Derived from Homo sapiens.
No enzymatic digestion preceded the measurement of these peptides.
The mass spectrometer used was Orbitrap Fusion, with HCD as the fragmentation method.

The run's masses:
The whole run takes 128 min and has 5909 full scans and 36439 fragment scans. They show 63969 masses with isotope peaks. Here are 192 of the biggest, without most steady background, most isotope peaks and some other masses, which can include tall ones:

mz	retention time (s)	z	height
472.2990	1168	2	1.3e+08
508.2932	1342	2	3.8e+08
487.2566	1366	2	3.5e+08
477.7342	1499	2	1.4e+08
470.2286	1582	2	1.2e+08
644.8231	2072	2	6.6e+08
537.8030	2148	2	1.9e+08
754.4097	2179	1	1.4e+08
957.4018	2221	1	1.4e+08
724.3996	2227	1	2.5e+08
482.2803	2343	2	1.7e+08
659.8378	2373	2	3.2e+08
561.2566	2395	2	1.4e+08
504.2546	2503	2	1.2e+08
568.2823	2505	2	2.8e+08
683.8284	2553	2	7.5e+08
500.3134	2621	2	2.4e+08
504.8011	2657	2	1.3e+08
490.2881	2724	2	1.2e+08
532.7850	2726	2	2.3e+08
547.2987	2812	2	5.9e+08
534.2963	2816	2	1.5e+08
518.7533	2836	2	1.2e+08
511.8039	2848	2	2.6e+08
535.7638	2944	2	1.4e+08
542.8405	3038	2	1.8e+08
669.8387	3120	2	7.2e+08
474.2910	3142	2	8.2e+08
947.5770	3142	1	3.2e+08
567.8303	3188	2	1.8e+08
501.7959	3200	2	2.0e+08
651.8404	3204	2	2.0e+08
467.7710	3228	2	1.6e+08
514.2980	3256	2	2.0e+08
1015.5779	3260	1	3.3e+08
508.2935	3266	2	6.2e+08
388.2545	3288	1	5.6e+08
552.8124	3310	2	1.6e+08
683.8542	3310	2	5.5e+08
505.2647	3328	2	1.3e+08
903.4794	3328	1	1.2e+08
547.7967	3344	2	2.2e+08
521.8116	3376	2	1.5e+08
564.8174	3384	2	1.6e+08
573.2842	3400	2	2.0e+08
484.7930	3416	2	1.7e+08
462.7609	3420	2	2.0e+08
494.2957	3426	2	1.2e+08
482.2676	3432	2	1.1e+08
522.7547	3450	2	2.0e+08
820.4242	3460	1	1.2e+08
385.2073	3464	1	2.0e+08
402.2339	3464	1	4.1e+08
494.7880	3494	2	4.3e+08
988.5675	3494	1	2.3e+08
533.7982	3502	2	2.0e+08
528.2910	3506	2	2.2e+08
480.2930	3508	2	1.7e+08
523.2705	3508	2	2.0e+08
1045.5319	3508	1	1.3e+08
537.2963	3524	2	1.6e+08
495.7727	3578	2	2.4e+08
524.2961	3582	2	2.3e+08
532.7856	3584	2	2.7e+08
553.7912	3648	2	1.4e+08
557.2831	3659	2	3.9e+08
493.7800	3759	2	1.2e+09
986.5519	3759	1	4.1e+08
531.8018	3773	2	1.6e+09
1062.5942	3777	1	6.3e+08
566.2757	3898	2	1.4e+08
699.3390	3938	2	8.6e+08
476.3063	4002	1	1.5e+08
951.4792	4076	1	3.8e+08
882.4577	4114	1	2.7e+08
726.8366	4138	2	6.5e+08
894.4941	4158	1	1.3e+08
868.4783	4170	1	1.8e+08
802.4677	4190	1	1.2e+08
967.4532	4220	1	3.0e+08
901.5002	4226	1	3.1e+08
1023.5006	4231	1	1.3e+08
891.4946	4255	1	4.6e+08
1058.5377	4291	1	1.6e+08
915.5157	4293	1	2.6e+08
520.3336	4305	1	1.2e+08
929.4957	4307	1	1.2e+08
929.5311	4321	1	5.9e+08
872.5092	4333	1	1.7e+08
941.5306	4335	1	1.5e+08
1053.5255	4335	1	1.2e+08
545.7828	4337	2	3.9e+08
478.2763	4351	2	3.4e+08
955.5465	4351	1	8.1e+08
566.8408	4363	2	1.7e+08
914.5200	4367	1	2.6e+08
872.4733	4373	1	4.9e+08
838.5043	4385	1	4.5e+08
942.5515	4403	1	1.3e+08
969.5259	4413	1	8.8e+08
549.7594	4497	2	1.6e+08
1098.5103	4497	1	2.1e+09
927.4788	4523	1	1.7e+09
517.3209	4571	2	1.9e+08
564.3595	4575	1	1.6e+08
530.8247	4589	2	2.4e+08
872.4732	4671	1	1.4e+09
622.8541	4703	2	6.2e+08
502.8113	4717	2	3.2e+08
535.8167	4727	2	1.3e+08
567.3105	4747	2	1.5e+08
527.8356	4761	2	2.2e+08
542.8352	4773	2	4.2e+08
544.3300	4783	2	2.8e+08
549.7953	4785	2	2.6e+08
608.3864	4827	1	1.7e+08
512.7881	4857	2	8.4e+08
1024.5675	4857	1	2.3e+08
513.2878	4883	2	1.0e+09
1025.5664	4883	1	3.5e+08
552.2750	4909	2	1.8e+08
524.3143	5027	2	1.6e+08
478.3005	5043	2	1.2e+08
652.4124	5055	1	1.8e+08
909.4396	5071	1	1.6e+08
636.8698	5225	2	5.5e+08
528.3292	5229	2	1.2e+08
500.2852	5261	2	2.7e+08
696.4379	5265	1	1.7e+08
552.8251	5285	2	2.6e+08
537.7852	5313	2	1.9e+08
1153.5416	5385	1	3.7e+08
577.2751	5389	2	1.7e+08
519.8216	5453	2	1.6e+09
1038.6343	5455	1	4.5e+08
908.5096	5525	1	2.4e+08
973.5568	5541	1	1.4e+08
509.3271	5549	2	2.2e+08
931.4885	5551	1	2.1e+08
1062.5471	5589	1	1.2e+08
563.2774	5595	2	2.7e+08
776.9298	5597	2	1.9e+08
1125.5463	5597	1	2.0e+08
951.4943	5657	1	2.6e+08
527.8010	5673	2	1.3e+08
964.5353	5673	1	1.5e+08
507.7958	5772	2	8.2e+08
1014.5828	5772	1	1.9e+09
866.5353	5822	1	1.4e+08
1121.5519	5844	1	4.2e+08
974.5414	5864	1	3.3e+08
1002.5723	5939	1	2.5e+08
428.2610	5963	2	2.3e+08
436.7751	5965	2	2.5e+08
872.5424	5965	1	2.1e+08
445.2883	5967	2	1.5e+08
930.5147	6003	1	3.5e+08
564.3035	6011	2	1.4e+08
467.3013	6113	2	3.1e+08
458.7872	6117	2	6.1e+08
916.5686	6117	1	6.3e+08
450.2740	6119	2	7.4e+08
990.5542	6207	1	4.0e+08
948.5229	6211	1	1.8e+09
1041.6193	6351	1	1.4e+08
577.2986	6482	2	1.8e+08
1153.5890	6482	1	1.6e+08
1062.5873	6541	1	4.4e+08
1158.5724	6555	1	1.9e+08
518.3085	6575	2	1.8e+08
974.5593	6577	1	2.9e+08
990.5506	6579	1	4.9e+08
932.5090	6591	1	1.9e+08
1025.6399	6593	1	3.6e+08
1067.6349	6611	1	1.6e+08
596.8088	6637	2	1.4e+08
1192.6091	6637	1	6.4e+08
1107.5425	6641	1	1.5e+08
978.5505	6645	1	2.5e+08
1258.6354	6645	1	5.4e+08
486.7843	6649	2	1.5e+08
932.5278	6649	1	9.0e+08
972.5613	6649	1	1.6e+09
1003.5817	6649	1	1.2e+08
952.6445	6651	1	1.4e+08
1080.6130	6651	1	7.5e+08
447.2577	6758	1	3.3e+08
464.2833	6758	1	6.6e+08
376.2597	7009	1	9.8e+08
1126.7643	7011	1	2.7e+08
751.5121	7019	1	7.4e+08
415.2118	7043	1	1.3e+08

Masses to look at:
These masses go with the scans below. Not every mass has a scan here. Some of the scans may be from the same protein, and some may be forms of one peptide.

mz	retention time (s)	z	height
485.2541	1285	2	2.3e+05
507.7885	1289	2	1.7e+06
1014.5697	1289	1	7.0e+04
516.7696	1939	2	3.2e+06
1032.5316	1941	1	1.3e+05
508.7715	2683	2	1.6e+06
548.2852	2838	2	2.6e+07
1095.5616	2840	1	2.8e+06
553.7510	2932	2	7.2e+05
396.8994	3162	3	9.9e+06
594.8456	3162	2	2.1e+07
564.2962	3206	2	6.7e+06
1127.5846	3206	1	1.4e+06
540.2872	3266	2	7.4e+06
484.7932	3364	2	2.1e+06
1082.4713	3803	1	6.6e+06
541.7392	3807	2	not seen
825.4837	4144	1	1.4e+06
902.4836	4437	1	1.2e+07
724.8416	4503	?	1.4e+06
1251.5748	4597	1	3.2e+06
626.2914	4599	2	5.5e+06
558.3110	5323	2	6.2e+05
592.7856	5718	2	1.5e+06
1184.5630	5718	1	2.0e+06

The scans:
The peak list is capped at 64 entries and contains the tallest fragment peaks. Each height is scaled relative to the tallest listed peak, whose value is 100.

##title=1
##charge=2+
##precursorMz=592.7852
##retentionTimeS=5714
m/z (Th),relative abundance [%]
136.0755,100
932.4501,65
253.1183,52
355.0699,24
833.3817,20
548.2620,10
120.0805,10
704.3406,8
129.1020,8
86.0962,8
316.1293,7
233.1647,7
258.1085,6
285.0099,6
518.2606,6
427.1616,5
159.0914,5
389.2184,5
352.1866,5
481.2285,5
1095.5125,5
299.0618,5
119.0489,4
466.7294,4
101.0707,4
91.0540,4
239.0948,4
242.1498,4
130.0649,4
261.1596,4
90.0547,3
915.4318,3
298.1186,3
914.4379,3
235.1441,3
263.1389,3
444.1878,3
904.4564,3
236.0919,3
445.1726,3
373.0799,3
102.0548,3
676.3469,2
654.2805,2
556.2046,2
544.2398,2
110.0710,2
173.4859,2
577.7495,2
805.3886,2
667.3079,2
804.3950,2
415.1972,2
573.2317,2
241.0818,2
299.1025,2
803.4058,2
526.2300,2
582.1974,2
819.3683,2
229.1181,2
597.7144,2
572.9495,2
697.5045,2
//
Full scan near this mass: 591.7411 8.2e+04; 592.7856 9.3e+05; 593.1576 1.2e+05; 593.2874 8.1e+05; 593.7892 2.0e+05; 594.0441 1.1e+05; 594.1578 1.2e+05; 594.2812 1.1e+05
Peak annotations:
90.0547 → y1 +A
253.1183 → y2 +Y
352.1866 → y3 +V
481.2285 → y4 +E
667.3079 → y5 +W
261.1596 → b2 +FL
389.2184 → b3 +Q
518.2606 → b4 +E
704.3406 → b5 +W
833.3817 → b6 +E
932.4501 → b7 +V
1095.5125 → b8 +Y
914.4379 → b7-H2O
915.4318 → b7-NH3
233.1647 → a2
676.3469 → a5
805.3886 → a6
904.4564 → a7
229.1181 → EV internal
235.1441 → VY-CO internal
242.1498 → LQ internal
258.1085 → QE internal
263.1389 → VY internal
298.1186 → EW-H2O internal
316.1293 → EW internal
415.1972 → WEV internal
427.1616 → EWE-H2O internal
444.1878 → QEW internal
445.1726 → EWE internal
544.2398 → EWEV internal
573.2317 → QEWE internal
86.0962 → imm L/I
101.0707 → imm Q
102.0548 → imm E
120.0805 → imm F
136.0755 → imm Y
159.0914 → imm W
Hits:
- FLQEWEVYA | 99%
From: Succinate dehydrogenase assembly factor 3, mitochondrial (SDHAF3, Q9NRP4)

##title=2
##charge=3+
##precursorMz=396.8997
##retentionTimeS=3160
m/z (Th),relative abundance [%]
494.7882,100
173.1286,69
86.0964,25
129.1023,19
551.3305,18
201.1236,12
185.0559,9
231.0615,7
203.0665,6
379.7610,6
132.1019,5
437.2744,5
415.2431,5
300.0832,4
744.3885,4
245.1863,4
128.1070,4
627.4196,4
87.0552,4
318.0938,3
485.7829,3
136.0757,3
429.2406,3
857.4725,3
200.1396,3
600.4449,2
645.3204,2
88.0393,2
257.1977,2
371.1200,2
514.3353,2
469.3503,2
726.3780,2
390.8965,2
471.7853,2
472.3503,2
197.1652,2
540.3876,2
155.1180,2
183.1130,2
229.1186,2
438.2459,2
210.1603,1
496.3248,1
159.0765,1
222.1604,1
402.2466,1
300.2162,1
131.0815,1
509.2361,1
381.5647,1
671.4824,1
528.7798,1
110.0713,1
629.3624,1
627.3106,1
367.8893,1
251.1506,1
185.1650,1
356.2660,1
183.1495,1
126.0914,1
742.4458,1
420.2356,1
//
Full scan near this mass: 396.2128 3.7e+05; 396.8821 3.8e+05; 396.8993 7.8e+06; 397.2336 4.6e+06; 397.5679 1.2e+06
Peak annotations:
132.1019 → y1 +L
245.1863 → y2 +L
472.3503 → y4 +KV
600.4449 → y5 +K
671.4824 → y6 +A
379.7610 → y7 2+ +S
437.2744 → y8 2+ +D
494.7882 → y9 2+ +D
551.3305 → y10 2+ +L
367.8893 → y10 3+
201.1236 → b2 +SL
485.7829 → y9-H2O 2+
183.1130 → b2-H2O
173.1286 → a2
390.8965 → p-H2O 3+
131.0815 → SA-CO internal
159.0765 → SA internal
185.0559 → DS-H2O internal
200.1396 → AK internal
203.0665 → DS internal
229.1186 → LD internal
231.0615 → DD internal
257.1977 → KK internal
300.0832 → DDS-H2O internal
318.0938 → DDS internal
356.2660 → KKV internal
469.3503 → KKVL internal
86.0964 → imm L/I
88.0393 → imm D
Hits:
- SLDDSAKKVLL | 99%
From: Signal peptidase complex subunit 2 (SPCS2, Q15005)

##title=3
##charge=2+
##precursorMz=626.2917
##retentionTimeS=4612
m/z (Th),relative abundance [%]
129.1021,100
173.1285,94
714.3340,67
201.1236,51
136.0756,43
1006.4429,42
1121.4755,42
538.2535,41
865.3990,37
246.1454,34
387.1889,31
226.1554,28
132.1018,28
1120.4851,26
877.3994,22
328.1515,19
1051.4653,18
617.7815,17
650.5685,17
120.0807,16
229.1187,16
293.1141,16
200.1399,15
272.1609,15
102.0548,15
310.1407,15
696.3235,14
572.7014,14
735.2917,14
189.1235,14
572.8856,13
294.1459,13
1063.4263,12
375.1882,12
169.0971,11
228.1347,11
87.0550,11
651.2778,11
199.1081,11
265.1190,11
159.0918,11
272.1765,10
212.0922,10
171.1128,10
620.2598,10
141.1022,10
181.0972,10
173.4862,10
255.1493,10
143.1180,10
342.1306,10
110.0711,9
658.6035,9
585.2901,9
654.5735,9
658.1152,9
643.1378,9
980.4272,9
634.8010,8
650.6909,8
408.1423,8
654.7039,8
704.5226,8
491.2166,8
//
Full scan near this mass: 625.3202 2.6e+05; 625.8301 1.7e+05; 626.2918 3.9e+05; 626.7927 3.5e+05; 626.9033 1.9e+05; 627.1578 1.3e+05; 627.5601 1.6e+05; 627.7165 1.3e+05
Peak annotations:
132.1018 → y1 +L
246.1454 → y2 +N
375.1882 → y3 +E
538.2535 → y4 +Y
865.3990 → y7 +PTE
980.4272 → y8 +D
1051.4653 → y9 +A
201.1236 → b2 +SL
272.1609 → b3 +A
387.1889 → b4 +D
585.2901 → b6 +PT
714.3340 → b7 +E
877.3994 → b8 +Y
1006.4429 → b9 +E
1120.4851 → b10 +N
228.1347 → y2-H2O
229.1187 → y2-NH3
696.3235 → b7-H2O
173.1285 → a2
617.7815 → p-NH3 2+
171.1128 → PT-CO internal
181.0972 → PT-H2O internal
199.1081 → PT internal
265.1190 → EY-CO internal
293.1141 → EY internal
310.1407 → PTE-H2O internal
328.1515 → PTE internal
491.2166 → PTEY internal
620.2598 → PTEYE internal
87.0550 → imm N
102.0548 → imm E
136.0756 → imm Y
Hits:
- SLADPTEYENL | 99%
From: Coatomer subunit beta' (COPB2, P35606)

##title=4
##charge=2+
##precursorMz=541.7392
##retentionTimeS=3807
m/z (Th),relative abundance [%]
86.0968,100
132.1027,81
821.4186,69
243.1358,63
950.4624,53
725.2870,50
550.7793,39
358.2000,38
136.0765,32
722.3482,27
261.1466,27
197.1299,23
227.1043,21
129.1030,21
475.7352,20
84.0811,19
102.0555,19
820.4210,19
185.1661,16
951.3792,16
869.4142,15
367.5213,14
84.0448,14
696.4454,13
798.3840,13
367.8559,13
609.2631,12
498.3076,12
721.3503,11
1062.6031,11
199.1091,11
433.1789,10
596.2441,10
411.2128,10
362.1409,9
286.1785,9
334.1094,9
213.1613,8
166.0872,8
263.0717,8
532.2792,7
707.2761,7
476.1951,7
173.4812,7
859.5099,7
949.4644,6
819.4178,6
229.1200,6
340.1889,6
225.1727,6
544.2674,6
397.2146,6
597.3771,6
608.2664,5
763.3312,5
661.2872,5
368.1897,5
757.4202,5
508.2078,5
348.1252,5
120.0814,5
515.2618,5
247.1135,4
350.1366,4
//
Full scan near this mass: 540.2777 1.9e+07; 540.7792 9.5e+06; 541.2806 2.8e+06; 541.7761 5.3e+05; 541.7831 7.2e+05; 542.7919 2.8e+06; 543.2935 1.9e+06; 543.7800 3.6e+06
Peak annotations:
132.1027 → y1 +I
261.1466 → y2 +E
358.2000 → y3 +P
721.3503 → y6 +AYE
247.1135 → b2 +VM(ox)
362.1409 → b3 +D
433.1789 → b4 +A
596.2441 → b5 +Y
725.2870 → b6 +E
951.3792 → b8 +PE
243.1358 → y2-H2O
340.1889 → y3-H2O
661.2872 → b6-CH4SO
707.2761 → b6-H2O
199.1091 → EP-CO internal
227.1043 → EP internal
263.0717 → M(ox)D internal
334.1094 → M(ox)DA internal
350.1366 → DAY internal
84.0448 → imm E-H2O
86.0968 → imm L/I
102.0555 → imm E
136.0765 → imm Y
Hits:
- VM(ox)DAYEPEI | 99%
From: Signal peptidase complex subunit 2 (SPCS2, Q15005)

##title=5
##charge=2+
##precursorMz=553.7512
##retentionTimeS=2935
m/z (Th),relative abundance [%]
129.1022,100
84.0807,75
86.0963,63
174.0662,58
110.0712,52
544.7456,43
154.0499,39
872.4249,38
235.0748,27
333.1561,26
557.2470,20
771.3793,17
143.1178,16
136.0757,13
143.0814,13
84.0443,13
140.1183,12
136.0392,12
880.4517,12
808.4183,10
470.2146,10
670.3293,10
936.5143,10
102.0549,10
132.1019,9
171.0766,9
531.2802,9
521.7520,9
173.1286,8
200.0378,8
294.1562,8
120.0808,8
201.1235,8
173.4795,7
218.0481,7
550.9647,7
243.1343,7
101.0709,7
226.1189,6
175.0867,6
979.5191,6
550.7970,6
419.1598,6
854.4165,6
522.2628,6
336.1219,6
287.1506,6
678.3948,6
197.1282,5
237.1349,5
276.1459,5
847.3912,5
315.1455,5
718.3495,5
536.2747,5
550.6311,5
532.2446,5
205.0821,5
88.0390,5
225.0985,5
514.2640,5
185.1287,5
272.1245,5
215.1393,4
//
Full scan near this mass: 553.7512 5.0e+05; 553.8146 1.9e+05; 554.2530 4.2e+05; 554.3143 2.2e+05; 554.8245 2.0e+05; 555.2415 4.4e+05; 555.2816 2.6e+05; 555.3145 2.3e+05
Peak annotations: none
Hits: not identified

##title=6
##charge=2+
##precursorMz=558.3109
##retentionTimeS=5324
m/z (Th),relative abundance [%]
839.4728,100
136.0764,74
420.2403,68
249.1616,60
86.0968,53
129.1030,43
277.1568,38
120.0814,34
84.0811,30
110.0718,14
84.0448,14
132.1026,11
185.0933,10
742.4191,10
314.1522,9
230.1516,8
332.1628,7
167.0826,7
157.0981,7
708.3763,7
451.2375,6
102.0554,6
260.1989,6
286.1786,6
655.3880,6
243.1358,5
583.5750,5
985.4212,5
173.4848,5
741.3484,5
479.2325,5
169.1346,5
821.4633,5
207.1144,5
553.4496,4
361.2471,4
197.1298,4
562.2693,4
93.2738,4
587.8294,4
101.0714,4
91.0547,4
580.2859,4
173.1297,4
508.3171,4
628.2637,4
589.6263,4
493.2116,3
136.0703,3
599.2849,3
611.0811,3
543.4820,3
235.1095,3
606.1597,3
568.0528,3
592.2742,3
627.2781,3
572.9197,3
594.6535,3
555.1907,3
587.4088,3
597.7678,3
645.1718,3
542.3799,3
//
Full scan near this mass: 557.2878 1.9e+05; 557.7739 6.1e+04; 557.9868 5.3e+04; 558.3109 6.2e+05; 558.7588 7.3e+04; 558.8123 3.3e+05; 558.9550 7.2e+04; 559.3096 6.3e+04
Peak annotations:
132.1026 → y1 +L
260.1989 → y2 +K
361.2471 → y3 +T
508.3171 → y4 +F
655.3880 → y5 +F
742.4191 → y6 +S
839.4728 → y7 +P
420.2403 → y7 2+
277.1568 → b2 +YL
821.4633 → y7-H2O
249.1616 → a2
157.0981 → PS-CO internal
167.0826 → PS-H2O internal
185.0933 → PS internal
207.1144 → SF-CO internal
230.1516 → TK internal
235.1095 → SF internal
314.1522 → PSF-H2O internal
332.1628 → PSF internal
479.2325 → PSFF internal
708.3763 → PSFFTK internal
84.0811 → imm K-NH3
86.0968 → imm L/I
120.0814 → imm F
136.0764 → imm Y
Hits:
- YLPSFFTKL | 99%
From: Nuclear receptor corepressor 1 (NCOR1, O75376)

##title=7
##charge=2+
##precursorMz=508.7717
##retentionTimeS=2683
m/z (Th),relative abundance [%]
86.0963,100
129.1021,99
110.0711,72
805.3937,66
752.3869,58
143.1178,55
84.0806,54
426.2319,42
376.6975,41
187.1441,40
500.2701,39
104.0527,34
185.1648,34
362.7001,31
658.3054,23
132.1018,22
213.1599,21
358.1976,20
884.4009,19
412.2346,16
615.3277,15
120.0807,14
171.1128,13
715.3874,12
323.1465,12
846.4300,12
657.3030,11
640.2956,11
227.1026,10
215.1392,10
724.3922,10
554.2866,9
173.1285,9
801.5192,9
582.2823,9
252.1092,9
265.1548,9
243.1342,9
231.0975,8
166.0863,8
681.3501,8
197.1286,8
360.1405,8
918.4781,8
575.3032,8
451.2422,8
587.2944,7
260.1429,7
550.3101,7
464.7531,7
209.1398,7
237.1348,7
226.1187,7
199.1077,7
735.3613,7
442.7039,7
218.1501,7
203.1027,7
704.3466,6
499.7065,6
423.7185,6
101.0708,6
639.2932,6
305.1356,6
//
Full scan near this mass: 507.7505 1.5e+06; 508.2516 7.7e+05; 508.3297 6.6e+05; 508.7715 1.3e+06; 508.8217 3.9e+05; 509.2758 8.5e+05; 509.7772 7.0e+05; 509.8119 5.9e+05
Peak annotations:
166.0863 → y1 +F
265.1548 → y2 +V
587.2944 → y5 +ANH
715.3874 → y6 +K
358.1976 → y6 2+
846.4300 → y7 +M
423.7185 → y7 2+
171.1128 → b2 +GL
615.3277 → b6
752.3869 → b7 +H
376.6975 → b7 2+
426.2319 → b8 2+ +V
412.2346 → b4-H2O
735.3613 → b7-NH3
143.1178 → a2
724.3922 → a7
209.1398 → HV-CO internal
237.1348 → HV internal
252.1092 → NH internal
260.1429 → MK internal
323.1465 → ANH internal
451.2422 → KANH internal
84.0806 → imm K-NH3
86.0963 → imm L/I
104.0527 → imm M
110.0711 → imm H
120.0807 → imm F
Hits:
- GLMKANHVF | 99%
From: Acyl-CoA (8-3)-desaturase (FADS1, O60427)

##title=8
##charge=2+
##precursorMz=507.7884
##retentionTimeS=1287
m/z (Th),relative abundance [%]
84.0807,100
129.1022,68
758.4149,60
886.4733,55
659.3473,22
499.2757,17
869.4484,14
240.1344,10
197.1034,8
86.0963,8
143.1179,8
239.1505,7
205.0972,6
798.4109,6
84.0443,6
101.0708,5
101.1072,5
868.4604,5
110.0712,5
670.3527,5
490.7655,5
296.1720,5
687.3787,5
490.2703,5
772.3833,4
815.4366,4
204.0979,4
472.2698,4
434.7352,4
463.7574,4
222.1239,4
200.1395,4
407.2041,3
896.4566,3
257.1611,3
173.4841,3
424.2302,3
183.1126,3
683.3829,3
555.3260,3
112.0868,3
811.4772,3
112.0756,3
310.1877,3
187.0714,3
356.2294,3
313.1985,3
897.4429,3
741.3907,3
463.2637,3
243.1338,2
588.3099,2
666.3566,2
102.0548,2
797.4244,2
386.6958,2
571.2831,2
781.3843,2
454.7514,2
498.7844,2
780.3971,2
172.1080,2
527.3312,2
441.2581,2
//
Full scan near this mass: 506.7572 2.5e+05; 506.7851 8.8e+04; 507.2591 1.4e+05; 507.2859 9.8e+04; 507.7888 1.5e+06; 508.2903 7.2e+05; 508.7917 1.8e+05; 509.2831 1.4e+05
Peak annotations:
204.0979 → y2 +NA
659.3473 → y6
758.4149 → y7 +V
886.4733 → y8 +Q
257.1611 → b2 +KQ
356.2294 → b3 +V
811.4772 → b7
463.2637 → b8 2+ +N
187.0714 → y2-NH3
741.3907 → y7-NH3
868.4604 → y8-H2O
869.4484 → y8-NH3
434.7352 → y8-H2O 2+
239.1505 → b2-H2O
240.1344 → b2-NH3
454.7514 → b8-NH3 2+
101.1072 → a1
498.7844 → p-H2O 2+
499.2757 → p-NH3 2+
243.1338 → LE internal
313.1985 → VGR internal
441.2581 → QVGR internal
84.0443 → imm E-H2O
84.0807 → imm K-NH3
86.0963 → imm L/I
101.0708 → imm Q
102.0548 → imm E
112.0868 → imm R-NH3
Hits:
- KQVGRLENA | 99%
From: COP9 signalosome complex subunit 5 (COPS5, Q92905)

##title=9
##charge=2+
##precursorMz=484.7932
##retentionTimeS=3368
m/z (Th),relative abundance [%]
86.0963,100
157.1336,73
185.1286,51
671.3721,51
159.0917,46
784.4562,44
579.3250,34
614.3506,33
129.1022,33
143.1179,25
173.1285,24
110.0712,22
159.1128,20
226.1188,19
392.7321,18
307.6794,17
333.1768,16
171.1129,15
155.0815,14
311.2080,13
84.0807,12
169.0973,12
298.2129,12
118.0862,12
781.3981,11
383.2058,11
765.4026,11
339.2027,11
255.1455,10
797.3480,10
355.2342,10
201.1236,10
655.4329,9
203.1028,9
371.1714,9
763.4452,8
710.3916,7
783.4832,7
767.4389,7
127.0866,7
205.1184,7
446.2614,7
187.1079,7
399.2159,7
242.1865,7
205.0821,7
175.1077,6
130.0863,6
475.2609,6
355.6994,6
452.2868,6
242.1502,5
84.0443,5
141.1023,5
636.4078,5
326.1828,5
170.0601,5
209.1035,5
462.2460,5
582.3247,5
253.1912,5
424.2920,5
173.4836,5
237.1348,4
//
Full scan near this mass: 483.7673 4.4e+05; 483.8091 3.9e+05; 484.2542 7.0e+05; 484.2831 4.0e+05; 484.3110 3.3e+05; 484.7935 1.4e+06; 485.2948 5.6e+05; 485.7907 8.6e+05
Peak annotations:
205.0821 → y2 +DA
333.1768 → y3 +K
446.2614 → y4 +L
614.3506 → y6 +PA
307.6794 → y6 2+
671.3721 → y7 +G
784.4562 → y8 +L
392.7321 → y8 2+
185.1286 → b2 +AL
298.2129 → b3 +L
355.2342 → b4 +G
452.2868 → b5 +P
636.4078 → b7 +AL
157.1336 → a2
424.2920 → a5
127.0866 → GP-CO internal
141.1023 → PA-CO internal
143.1179 → LG-CO internal
155.0815 → GP internal
169.0973 → PA internal
171.1129 → LG internal
226.1188 → GPA internal
242.1865 → LK internal
339.2027 → LGPA internal
84.0807 → imm K-NH3
86.0963 → imm L/I
Hits:
- ALLGPALKDA | 99%
From: Replication factor C subunit 2 (RFC2, P35250)

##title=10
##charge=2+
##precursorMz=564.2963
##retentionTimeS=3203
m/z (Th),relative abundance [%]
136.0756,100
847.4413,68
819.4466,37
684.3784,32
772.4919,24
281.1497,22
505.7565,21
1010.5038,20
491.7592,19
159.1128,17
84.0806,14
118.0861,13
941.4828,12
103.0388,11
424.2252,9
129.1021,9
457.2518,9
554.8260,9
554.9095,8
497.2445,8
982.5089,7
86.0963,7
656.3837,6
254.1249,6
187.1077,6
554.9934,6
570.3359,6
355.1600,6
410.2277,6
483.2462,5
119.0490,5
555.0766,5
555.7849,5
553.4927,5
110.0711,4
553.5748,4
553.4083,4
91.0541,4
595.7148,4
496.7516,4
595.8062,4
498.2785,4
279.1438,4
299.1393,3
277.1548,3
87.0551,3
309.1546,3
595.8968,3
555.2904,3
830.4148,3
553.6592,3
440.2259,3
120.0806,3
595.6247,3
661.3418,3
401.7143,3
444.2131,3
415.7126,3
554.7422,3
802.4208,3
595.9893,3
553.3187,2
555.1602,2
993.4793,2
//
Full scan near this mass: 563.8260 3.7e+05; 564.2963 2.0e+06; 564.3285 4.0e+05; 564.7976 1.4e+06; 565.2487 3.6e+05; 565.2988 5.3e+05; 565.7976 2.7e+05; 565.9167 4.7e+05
Peak annotations:
118.0861 → y1 +V
281.1497 → y2 +Y
444.2131 → y3 +Y
941.4828 → y7
187.1077 → b2 +SV
457.2518 → b4 +NR
570.3359 → b5 +L
684.3784 → b6 +N
847.4413 → b7 +Y
424.2252 → b7 2+
1010.5038 → b8 +Y
505.7565 → b8 2+
440.2259 → b4-NH3
277.1548 → b5-NH3 2+
830.4148 → b7-NH3
415.7126 → b7-NH3 2+
993.4793 → b8-NH3
496.7516 → b8-H2O 2+
497.2445 → b8-NH3 2+
159.1128 → a2
656.3837 → a6
819.4466 → a7
982.5089 → a8
555.2904 → p-H2O 2+
555.7849 → p-NH3 2+
498.2785 → NRLN internal
86.0963 → imm L/I
87.0551 → imm N
136.0756 → imm Y
Hits:
- SVNRLNYYV | 99%
From: Coatomer subunit beta' (COPB2, P35606)

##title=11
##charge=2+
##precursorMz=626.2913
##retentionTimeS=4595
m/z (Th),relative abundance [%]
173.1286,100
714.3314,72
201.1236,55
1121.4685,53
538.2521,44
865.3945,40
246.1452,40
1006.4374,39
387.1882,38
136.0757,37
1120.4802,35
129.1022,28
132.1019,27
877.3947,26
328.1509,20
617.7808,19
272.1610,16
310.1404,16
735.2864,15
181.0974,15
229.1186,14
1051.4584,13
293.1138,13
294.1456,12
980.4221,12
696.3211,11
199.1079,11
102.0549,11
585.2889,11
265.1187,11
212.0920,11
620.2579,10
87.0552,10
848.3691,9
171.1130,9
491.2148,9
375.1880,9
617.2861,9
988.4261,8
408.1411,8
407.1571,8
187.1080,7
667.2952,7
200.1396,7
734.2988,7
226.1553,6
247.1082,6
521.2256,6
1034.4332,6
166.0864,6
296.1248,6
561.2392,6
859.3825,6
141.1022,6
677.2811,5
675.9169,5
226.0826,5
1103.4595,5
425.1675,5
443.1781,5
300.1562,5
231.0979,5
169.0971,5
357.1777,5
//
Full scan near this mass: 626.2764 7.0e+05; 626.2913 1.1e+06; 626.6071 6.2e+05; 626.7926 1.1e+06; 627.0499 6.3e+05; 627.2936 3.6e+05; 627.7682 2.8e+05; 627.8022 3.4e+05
The same precursor as scan 3 and at about the same time. Recurring here: that scan's b10, y1, y2, y3, y4, y7, y8 and y9.
Peak annotations:
132.1019 → y1 +L
246.1452 → y2 +N
375.1880 → y3 +E
538.2521 → y4 +Y
667.2952 → y5 +E
865.3945 → y7 +PT
980.4221 → y8 +D
1051.4584 → y9 +A
201.1236 → b2 +SL
272.1610 → b3 +A
387.1882 → b4 +D
585.2889 → b6 +PT
714.3314 → b7 +E
877.3947 → b8 +Y
1006.4374 → b9 +E
1120.4802 → b10 +N
229.1186 → y2-NH3
357.1777 → y3-H2O
521.2256 → y4-NH3
848.3691 → y7-NH3
1034.4332 → y9-NH3
696.3211 → b7-H2O
859.3825 → b8-H2O
988.4261 → b9-H2O
1103.4595 → b10-NH3
173.1286 → a2
617.2861 → p-H2O 2+
617.7808 → p-NH3 2+
171.1130 → PT-CO internal
181.0974 → PT-H2O internal
199.1079 → PT internal
231.0979 → TE internal
265.1187 → EY-CO internal
293.1138 → EY internal
300.1562 → LAD internal
310.1404 → PTE-H2O internal
328.1509 → PTE internal
407.1571 → YEN internal
443.1781 → DPTE internal
491.2148 → PTEY internal
620.2579 → PTEYE internal
734.2988 → PTEYEN internal
87.0552 → imm N
102.0549 → imm E
136.0757 → imm Y
Hits:
- SLADPTEYENL | 99%
From: Coatomer subunit beta' (COPB2, P35606)

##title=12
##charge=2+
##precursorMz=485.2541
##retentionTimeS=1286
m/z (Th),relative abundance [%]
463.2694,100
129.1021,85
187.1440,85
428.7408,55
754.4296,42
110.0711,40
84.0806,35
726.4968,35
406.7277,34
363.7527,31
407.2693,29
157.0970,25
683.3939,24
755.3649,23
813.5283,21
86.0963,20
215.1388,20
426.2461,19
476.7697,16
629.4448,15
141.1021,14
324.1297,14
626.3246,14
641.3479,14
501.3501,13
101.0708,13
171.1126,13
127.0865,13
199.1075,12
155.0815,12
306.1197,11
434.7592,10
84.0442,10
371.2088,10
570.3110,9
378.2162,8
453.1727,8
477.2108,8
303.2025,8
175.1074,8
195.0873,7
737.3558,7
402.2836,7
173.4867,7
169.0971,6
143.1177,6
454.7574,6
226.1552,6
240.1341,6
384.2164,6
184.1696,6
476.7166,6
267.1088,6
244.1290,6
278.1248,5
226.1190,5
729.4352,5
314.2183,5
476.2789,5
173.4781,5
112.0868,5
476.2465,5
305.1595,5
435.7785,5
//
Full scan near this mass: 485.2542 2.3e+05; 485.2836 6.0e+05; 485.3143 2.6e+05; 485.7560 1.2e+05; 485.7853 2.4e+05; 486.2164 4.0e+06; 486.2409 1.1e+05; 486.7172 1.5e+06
Peak annotations:
175.1074 → y2 +GV
303.2025 → y3 +K
626.3246 → y6 +GHE
755.3649 → y7 +E
215.1388 → b2 +TL
157.0970 → y2-H2O
737.3558 → y7-H2O
187.1440 → a2
476.2465 → p-H2O 2+
306.1197 → EGH-H2O internal
324.1297 → EGH internal
453.1727 → EGHE internal
84.0442 → imm E-H2O
84.0806 → imm K-NH3
86.0963 → imm L/I
110.0711 → imm H
Hits:
- TLEGHEKGV | 99%
From: Coatomer subunit beta' (COPB2, P35606)

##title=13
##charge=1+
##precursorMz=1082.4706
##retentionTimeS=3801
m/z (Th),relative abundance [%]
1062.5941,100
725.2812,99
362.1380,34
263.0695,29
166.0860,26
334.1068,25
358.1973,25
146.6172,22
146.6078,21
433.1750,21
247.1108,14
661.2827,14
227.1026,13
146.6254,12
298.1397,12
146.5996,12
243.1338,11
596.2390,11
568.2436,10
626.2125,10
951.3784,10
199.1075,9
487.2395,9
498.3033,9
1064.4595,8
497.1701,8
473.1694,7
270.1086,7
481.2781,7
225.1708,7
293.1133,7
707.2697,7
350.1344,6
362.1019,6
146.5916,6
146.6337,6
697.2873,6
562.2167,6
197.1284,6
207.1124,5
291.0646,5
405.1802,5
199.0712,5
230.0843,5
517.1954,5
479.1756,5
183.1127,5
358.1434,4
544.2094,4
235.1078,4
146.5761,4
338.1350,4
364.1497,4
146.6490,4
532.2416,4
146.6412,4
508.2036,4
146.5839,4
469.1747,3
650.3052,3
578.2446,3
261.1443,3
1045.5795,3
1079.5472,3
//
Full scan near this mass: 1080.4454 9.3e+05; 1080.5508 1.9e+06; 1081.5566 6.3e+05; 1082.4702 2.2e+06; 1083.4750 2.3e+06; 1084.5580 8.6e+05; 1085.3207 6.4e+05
Same neutral mass as scan 4, at another charge and at about the same time. Recurring here: scan 4's b2, b3, b4, b5, b6, b8, y2 and y3.
Peak annotations:
261.1443 → y2 +EI
358.1973 → y3 +P
487.2395 → y4 +E
650.3052 → y5 +Y
247.1108 → b2 +VM(ox)
362.1380 → b3 +D
433.1750 → b4 +A
596.2390 → b5 +Y
725.2812 → b6 +E
951.3784 → b8 +PE
243.1338 → y2-H2O
183.1127 → b2-CH4SO
298.1397 → b3-CH4SO
532.2416 → b5-CH4SO
661.2827 → b6-CH4SO
707.2697 → b6-H2O
405.1802 → a4
568.2436 → a5
697.2873 → a6
1064.4595 → p-H2O
334.1068 → M(ox)DA internal
350.1344 → DAY internal
364.1497 → AYE internal
479.1756 → DAYE internal
497.1701 → M(ox)DAY internal
Hits:
- VM(ox)DAYEPEI | 99%
From: Signal peptidase complex subunit 2 (SPCS2, Q15005)

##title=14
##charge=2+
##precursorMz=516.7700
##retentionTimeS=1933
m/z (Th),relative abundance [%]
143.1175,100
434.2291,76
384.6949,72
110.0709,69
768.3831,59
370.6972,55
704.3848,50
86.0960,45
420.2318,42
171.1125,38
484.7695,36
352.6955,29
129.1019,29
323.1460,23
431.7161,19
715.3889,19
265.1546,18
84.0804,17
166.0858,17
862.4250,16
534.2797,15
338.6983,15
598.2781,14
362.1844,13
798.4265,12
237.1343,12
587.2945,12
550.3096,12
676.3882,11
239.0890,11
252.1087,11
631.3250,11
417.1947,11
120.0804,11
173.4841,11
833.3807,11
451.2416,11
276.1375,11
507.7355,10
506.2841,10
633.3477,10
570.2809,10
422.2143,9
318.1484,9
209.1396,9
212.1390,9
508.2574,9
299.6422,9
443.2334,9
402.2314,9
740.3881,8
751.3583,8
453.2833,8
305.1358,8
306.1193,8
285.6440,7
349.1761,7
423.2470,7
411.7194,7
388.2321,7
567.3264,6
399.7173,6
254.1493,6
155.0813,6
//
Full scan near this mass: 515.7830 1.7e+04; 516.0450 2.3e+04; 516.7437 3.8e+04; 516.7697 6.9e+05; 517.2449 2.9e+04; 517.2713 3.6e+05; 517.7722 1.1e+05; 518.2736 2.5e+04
Relative to scan 7, this peptide measures about 16.00 Da heavier. Recurring here: that scan's b2, y1, y2, y5 and y6. Shifted by that mass, divided by the ion's charge: scan 7's b6 to 631.3250, b7 to 768.3831, b7 2+ to 384.6949, b8 2+ to 434.2291, y7 to 862.4250.
Peak annotations:
166.0858 → y1 +F
265.1546 → y2 +V
587.2945 → y5 +ANH
715.3889 → y6 +K
862.4250 → y7 +M(ox)
431.7161 → y7 2+
171.1125 → b2 +GL
318.1484 → b3 +M(ox)
631.3250 → b6 +KAN
768.3831 → b7 +H
384.6949 → b7 2+
434.2291 → b8 2+ +V
798.4265 → y7-CH4SO
399.7173 → y7-CH4SO 2+
254.1493 → b3-CH4SO
453.2833 → b5-CH4SO
567.3264 → b6-CH4SO
704.3848 → b7-CH4SO
751.3583 → b7-NH3
143.1175 → a2
740.3881 → a7
484.7695 → p-CH4SO 2+
508.2574 → p-NH3 2+
209.1396 → HV-CO internal
237.1343 → HV internal
252.1087 → NH internal
276.1375 → M(ox)K internal
323.1460 → ANH internal
422.2143 → ANHV internal
451.2416 → KANH internal
84.0804 → imm K-NH3
86.0960 → imm L/I
110.0709 → imm H
120.0804 → imm F
Hits:
- GLM(ox)KANHVF | 99%
From: Acyl-CoA (8-3)-desaturase (FADS1, O60427)

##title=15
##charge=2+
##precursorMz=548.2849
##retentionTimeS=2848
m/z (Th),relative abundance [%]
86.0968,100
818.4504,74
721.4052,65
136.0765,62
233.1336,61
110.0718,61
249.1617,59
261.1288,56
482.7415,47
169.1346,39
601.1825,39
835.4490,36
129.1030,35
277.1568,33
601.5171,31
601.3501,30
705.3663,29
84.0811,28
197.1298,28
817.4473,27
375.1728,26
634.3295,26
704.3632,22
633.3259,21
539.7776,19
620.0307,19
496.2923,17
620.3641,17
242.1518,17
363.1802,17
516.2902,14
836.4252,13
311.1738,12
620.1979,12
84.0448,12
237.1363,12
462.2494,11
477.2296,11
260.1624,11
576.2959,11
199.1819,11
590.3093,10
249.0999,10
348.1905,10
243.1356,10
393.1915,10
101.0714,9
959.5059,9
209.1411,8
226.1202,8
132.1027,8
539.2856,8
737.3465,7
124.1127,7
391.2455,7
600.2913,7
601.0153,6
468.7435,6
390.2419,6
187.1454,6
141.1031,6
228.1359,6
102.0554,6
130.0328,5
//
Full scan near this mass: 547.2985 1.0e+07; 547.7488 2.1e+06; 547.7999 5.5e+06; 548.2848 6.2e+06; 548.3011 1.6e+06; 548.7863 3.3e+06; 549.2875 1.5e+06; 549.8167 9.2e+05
Peak annotations:
132.1027 → y1 +L
260.1624 → y2 +Q
496.2923 → y4 +HV
721.4052 → y6 +PQ
835.4490 → y7 +N
261.1288 → b2 +M(ox)L
375.1728 → b3 +N
600.2913 → b5 +PQ
737.3465 → b6 +H
482.7415 → b8 2+ +VQ
242.1518 → y2-H2O
243.1356 → y2-NH3
197.1298 → b2-CH4SO
311.1738 → b3-CH4SO
233.1336 → a2
516.2902 → p-CH4SO 2+
539.2856 → p-H2O 2+
539.7776 → p-NH3 2+
363.1802 → PQH internal
462.2494 → PQHV internal
590.3093 → PQHVQ internal
84.0448 → imm Q-NH3
86.0968 → imm L/I
101.0714 → imm Q
110.0718 → imm H
Hits:
- M(ox)LNPQHVQL | 99%
From: Polycomb group RING finger protein 1 (PCGF1, Q9BSM1)

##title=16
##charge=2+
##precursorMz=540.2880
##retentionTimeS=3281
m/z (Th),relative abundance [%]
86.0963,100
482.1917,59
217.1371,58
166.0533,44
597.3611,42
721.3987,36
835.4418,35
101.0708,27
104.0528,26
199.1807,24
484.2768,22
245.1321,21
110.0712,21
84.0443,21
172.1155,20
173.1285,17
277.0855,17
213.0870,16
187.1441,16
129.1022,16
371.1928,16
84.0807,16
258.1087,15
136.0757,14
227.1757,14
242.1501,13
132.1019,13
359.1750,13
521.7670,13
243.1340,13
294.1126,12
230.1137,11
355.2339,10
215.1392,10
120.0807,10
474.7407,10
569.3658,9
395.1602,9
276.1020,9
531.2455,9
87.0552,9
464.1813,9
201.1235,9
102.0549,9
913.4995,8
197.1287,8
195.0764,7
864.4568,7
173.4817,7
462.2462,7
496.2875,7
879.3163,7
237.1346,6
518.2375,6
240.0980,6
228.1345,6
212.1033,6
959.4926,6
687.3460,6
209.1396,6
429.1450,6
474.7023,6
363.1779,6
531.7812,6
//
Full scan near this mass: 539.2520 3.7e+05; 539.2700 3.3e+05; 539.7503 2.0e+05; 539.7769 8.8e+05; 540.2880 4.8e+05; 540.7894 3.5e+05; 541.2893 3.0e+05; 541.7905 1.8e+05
Compared with scan 15, this peptide measures about 15.99 Da lighter. Shared peaks include scan 15's y1, y4, y6 and y7. Moved by the same mass, divided by the ion's charge: scan 15's b2 to 245.1321, b3 to 359.1750, b8 2+ to 474.7407.
Peak annotations:
132.1019 → y1 +L
496.2875 → y4 +HVQ
721.3987 → y6 +PQ
835.4418 → y7 +N
245.1321 → b2 +ML
359.1750 → b3 +N
474.7407 → b8 2+
242.1501 → y2-H2O
243.1340 → y2-NH3
217.1371 → a2
363.1779 → PQH internal
462.2462 → PQHV internal
84.0443 → imm Q-NH3
86.0963 → imm L/I
87.0552 → imm N
101.0708 → imm Q
104.0528 → imm M
110.0712 → imm H
Hits:
- MLNPQHVQL | 99%
From: Polycomb group RING finger protein 1 (PCGF1, Q9BSM1)

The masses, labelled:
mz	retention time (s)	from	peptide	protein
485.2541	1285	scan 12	TLEGHEKGV	COPB2
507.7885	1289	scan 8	KQVGRLENA	COPS5
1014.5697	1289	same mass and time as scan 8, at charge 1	KQVGRLENA	COPS5
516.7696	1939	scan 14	GLM(ox)KANHVF	FADS1
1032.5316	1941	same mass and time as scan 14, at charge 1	GLM(ox)KANHVF	FADS1
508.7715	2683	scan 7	GLMKANHVF	FADS1
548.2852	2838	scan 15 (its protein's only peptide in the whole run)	M(ox)LNPQHVQL	PCGF1 (rests on one peptide)
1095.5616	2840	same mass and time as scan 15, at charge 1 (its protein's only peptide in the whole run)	M(ox)LNPQHVQL	PCGF1 (rests on one peptide)
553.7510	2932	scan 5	unassigned	-
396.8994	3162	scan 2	SLDDSAKKVLL	SPCS2
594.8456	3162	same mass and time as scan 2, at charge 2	SLDDSAKKVLL	SPCS2
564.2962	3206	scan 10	SVNRLNYYV	COPB2
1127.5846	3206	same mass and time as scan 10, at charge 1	SVNRLNYYV	COPB2
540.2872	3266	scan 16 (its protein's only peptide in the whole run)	MLNPQHVQL	PCGF1 (rests on one peptide)
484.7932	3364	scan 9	ALLGPALKDA	RFC2
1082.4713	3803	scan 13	VM(ox)DAYEPEI	SPCS2
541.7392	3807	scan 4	VM(ox)DAYEPEI	SPCS2
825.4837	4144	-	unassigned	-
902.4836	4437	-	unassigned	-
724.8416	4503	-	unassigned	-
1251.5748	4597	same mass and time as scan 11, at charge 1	SLADPTEYENL	COPB2
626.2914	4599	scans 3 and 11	SLADPTEYENL	COPB2
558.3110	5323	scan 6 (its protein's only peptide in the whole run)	YLPSFFTKL	NCOR1 (rests on one peptide)
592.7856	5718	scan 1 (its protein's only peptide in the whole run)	FLQEWEVYA	SDHAF3 (rests on one peptide)
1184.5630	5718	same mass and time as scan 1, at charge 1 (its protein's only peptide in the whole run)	FLQEWEVYA	SDHAF3 (rests on one peptide)

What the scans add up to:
- Scans 2, 4 and 13: 2 peptides of Signal peptidase complex subunit 2 (SPCS2, Q15005). These scans cover residues 59-69 and 204-212 of its 226 residues.
- Scans 3, 10, 11 and 12: 3 peptides of Coatomer subunit beta' (COPB2, P35606). These scans cover residues 180-188, 539-547 and 787-797 of its 906 residues.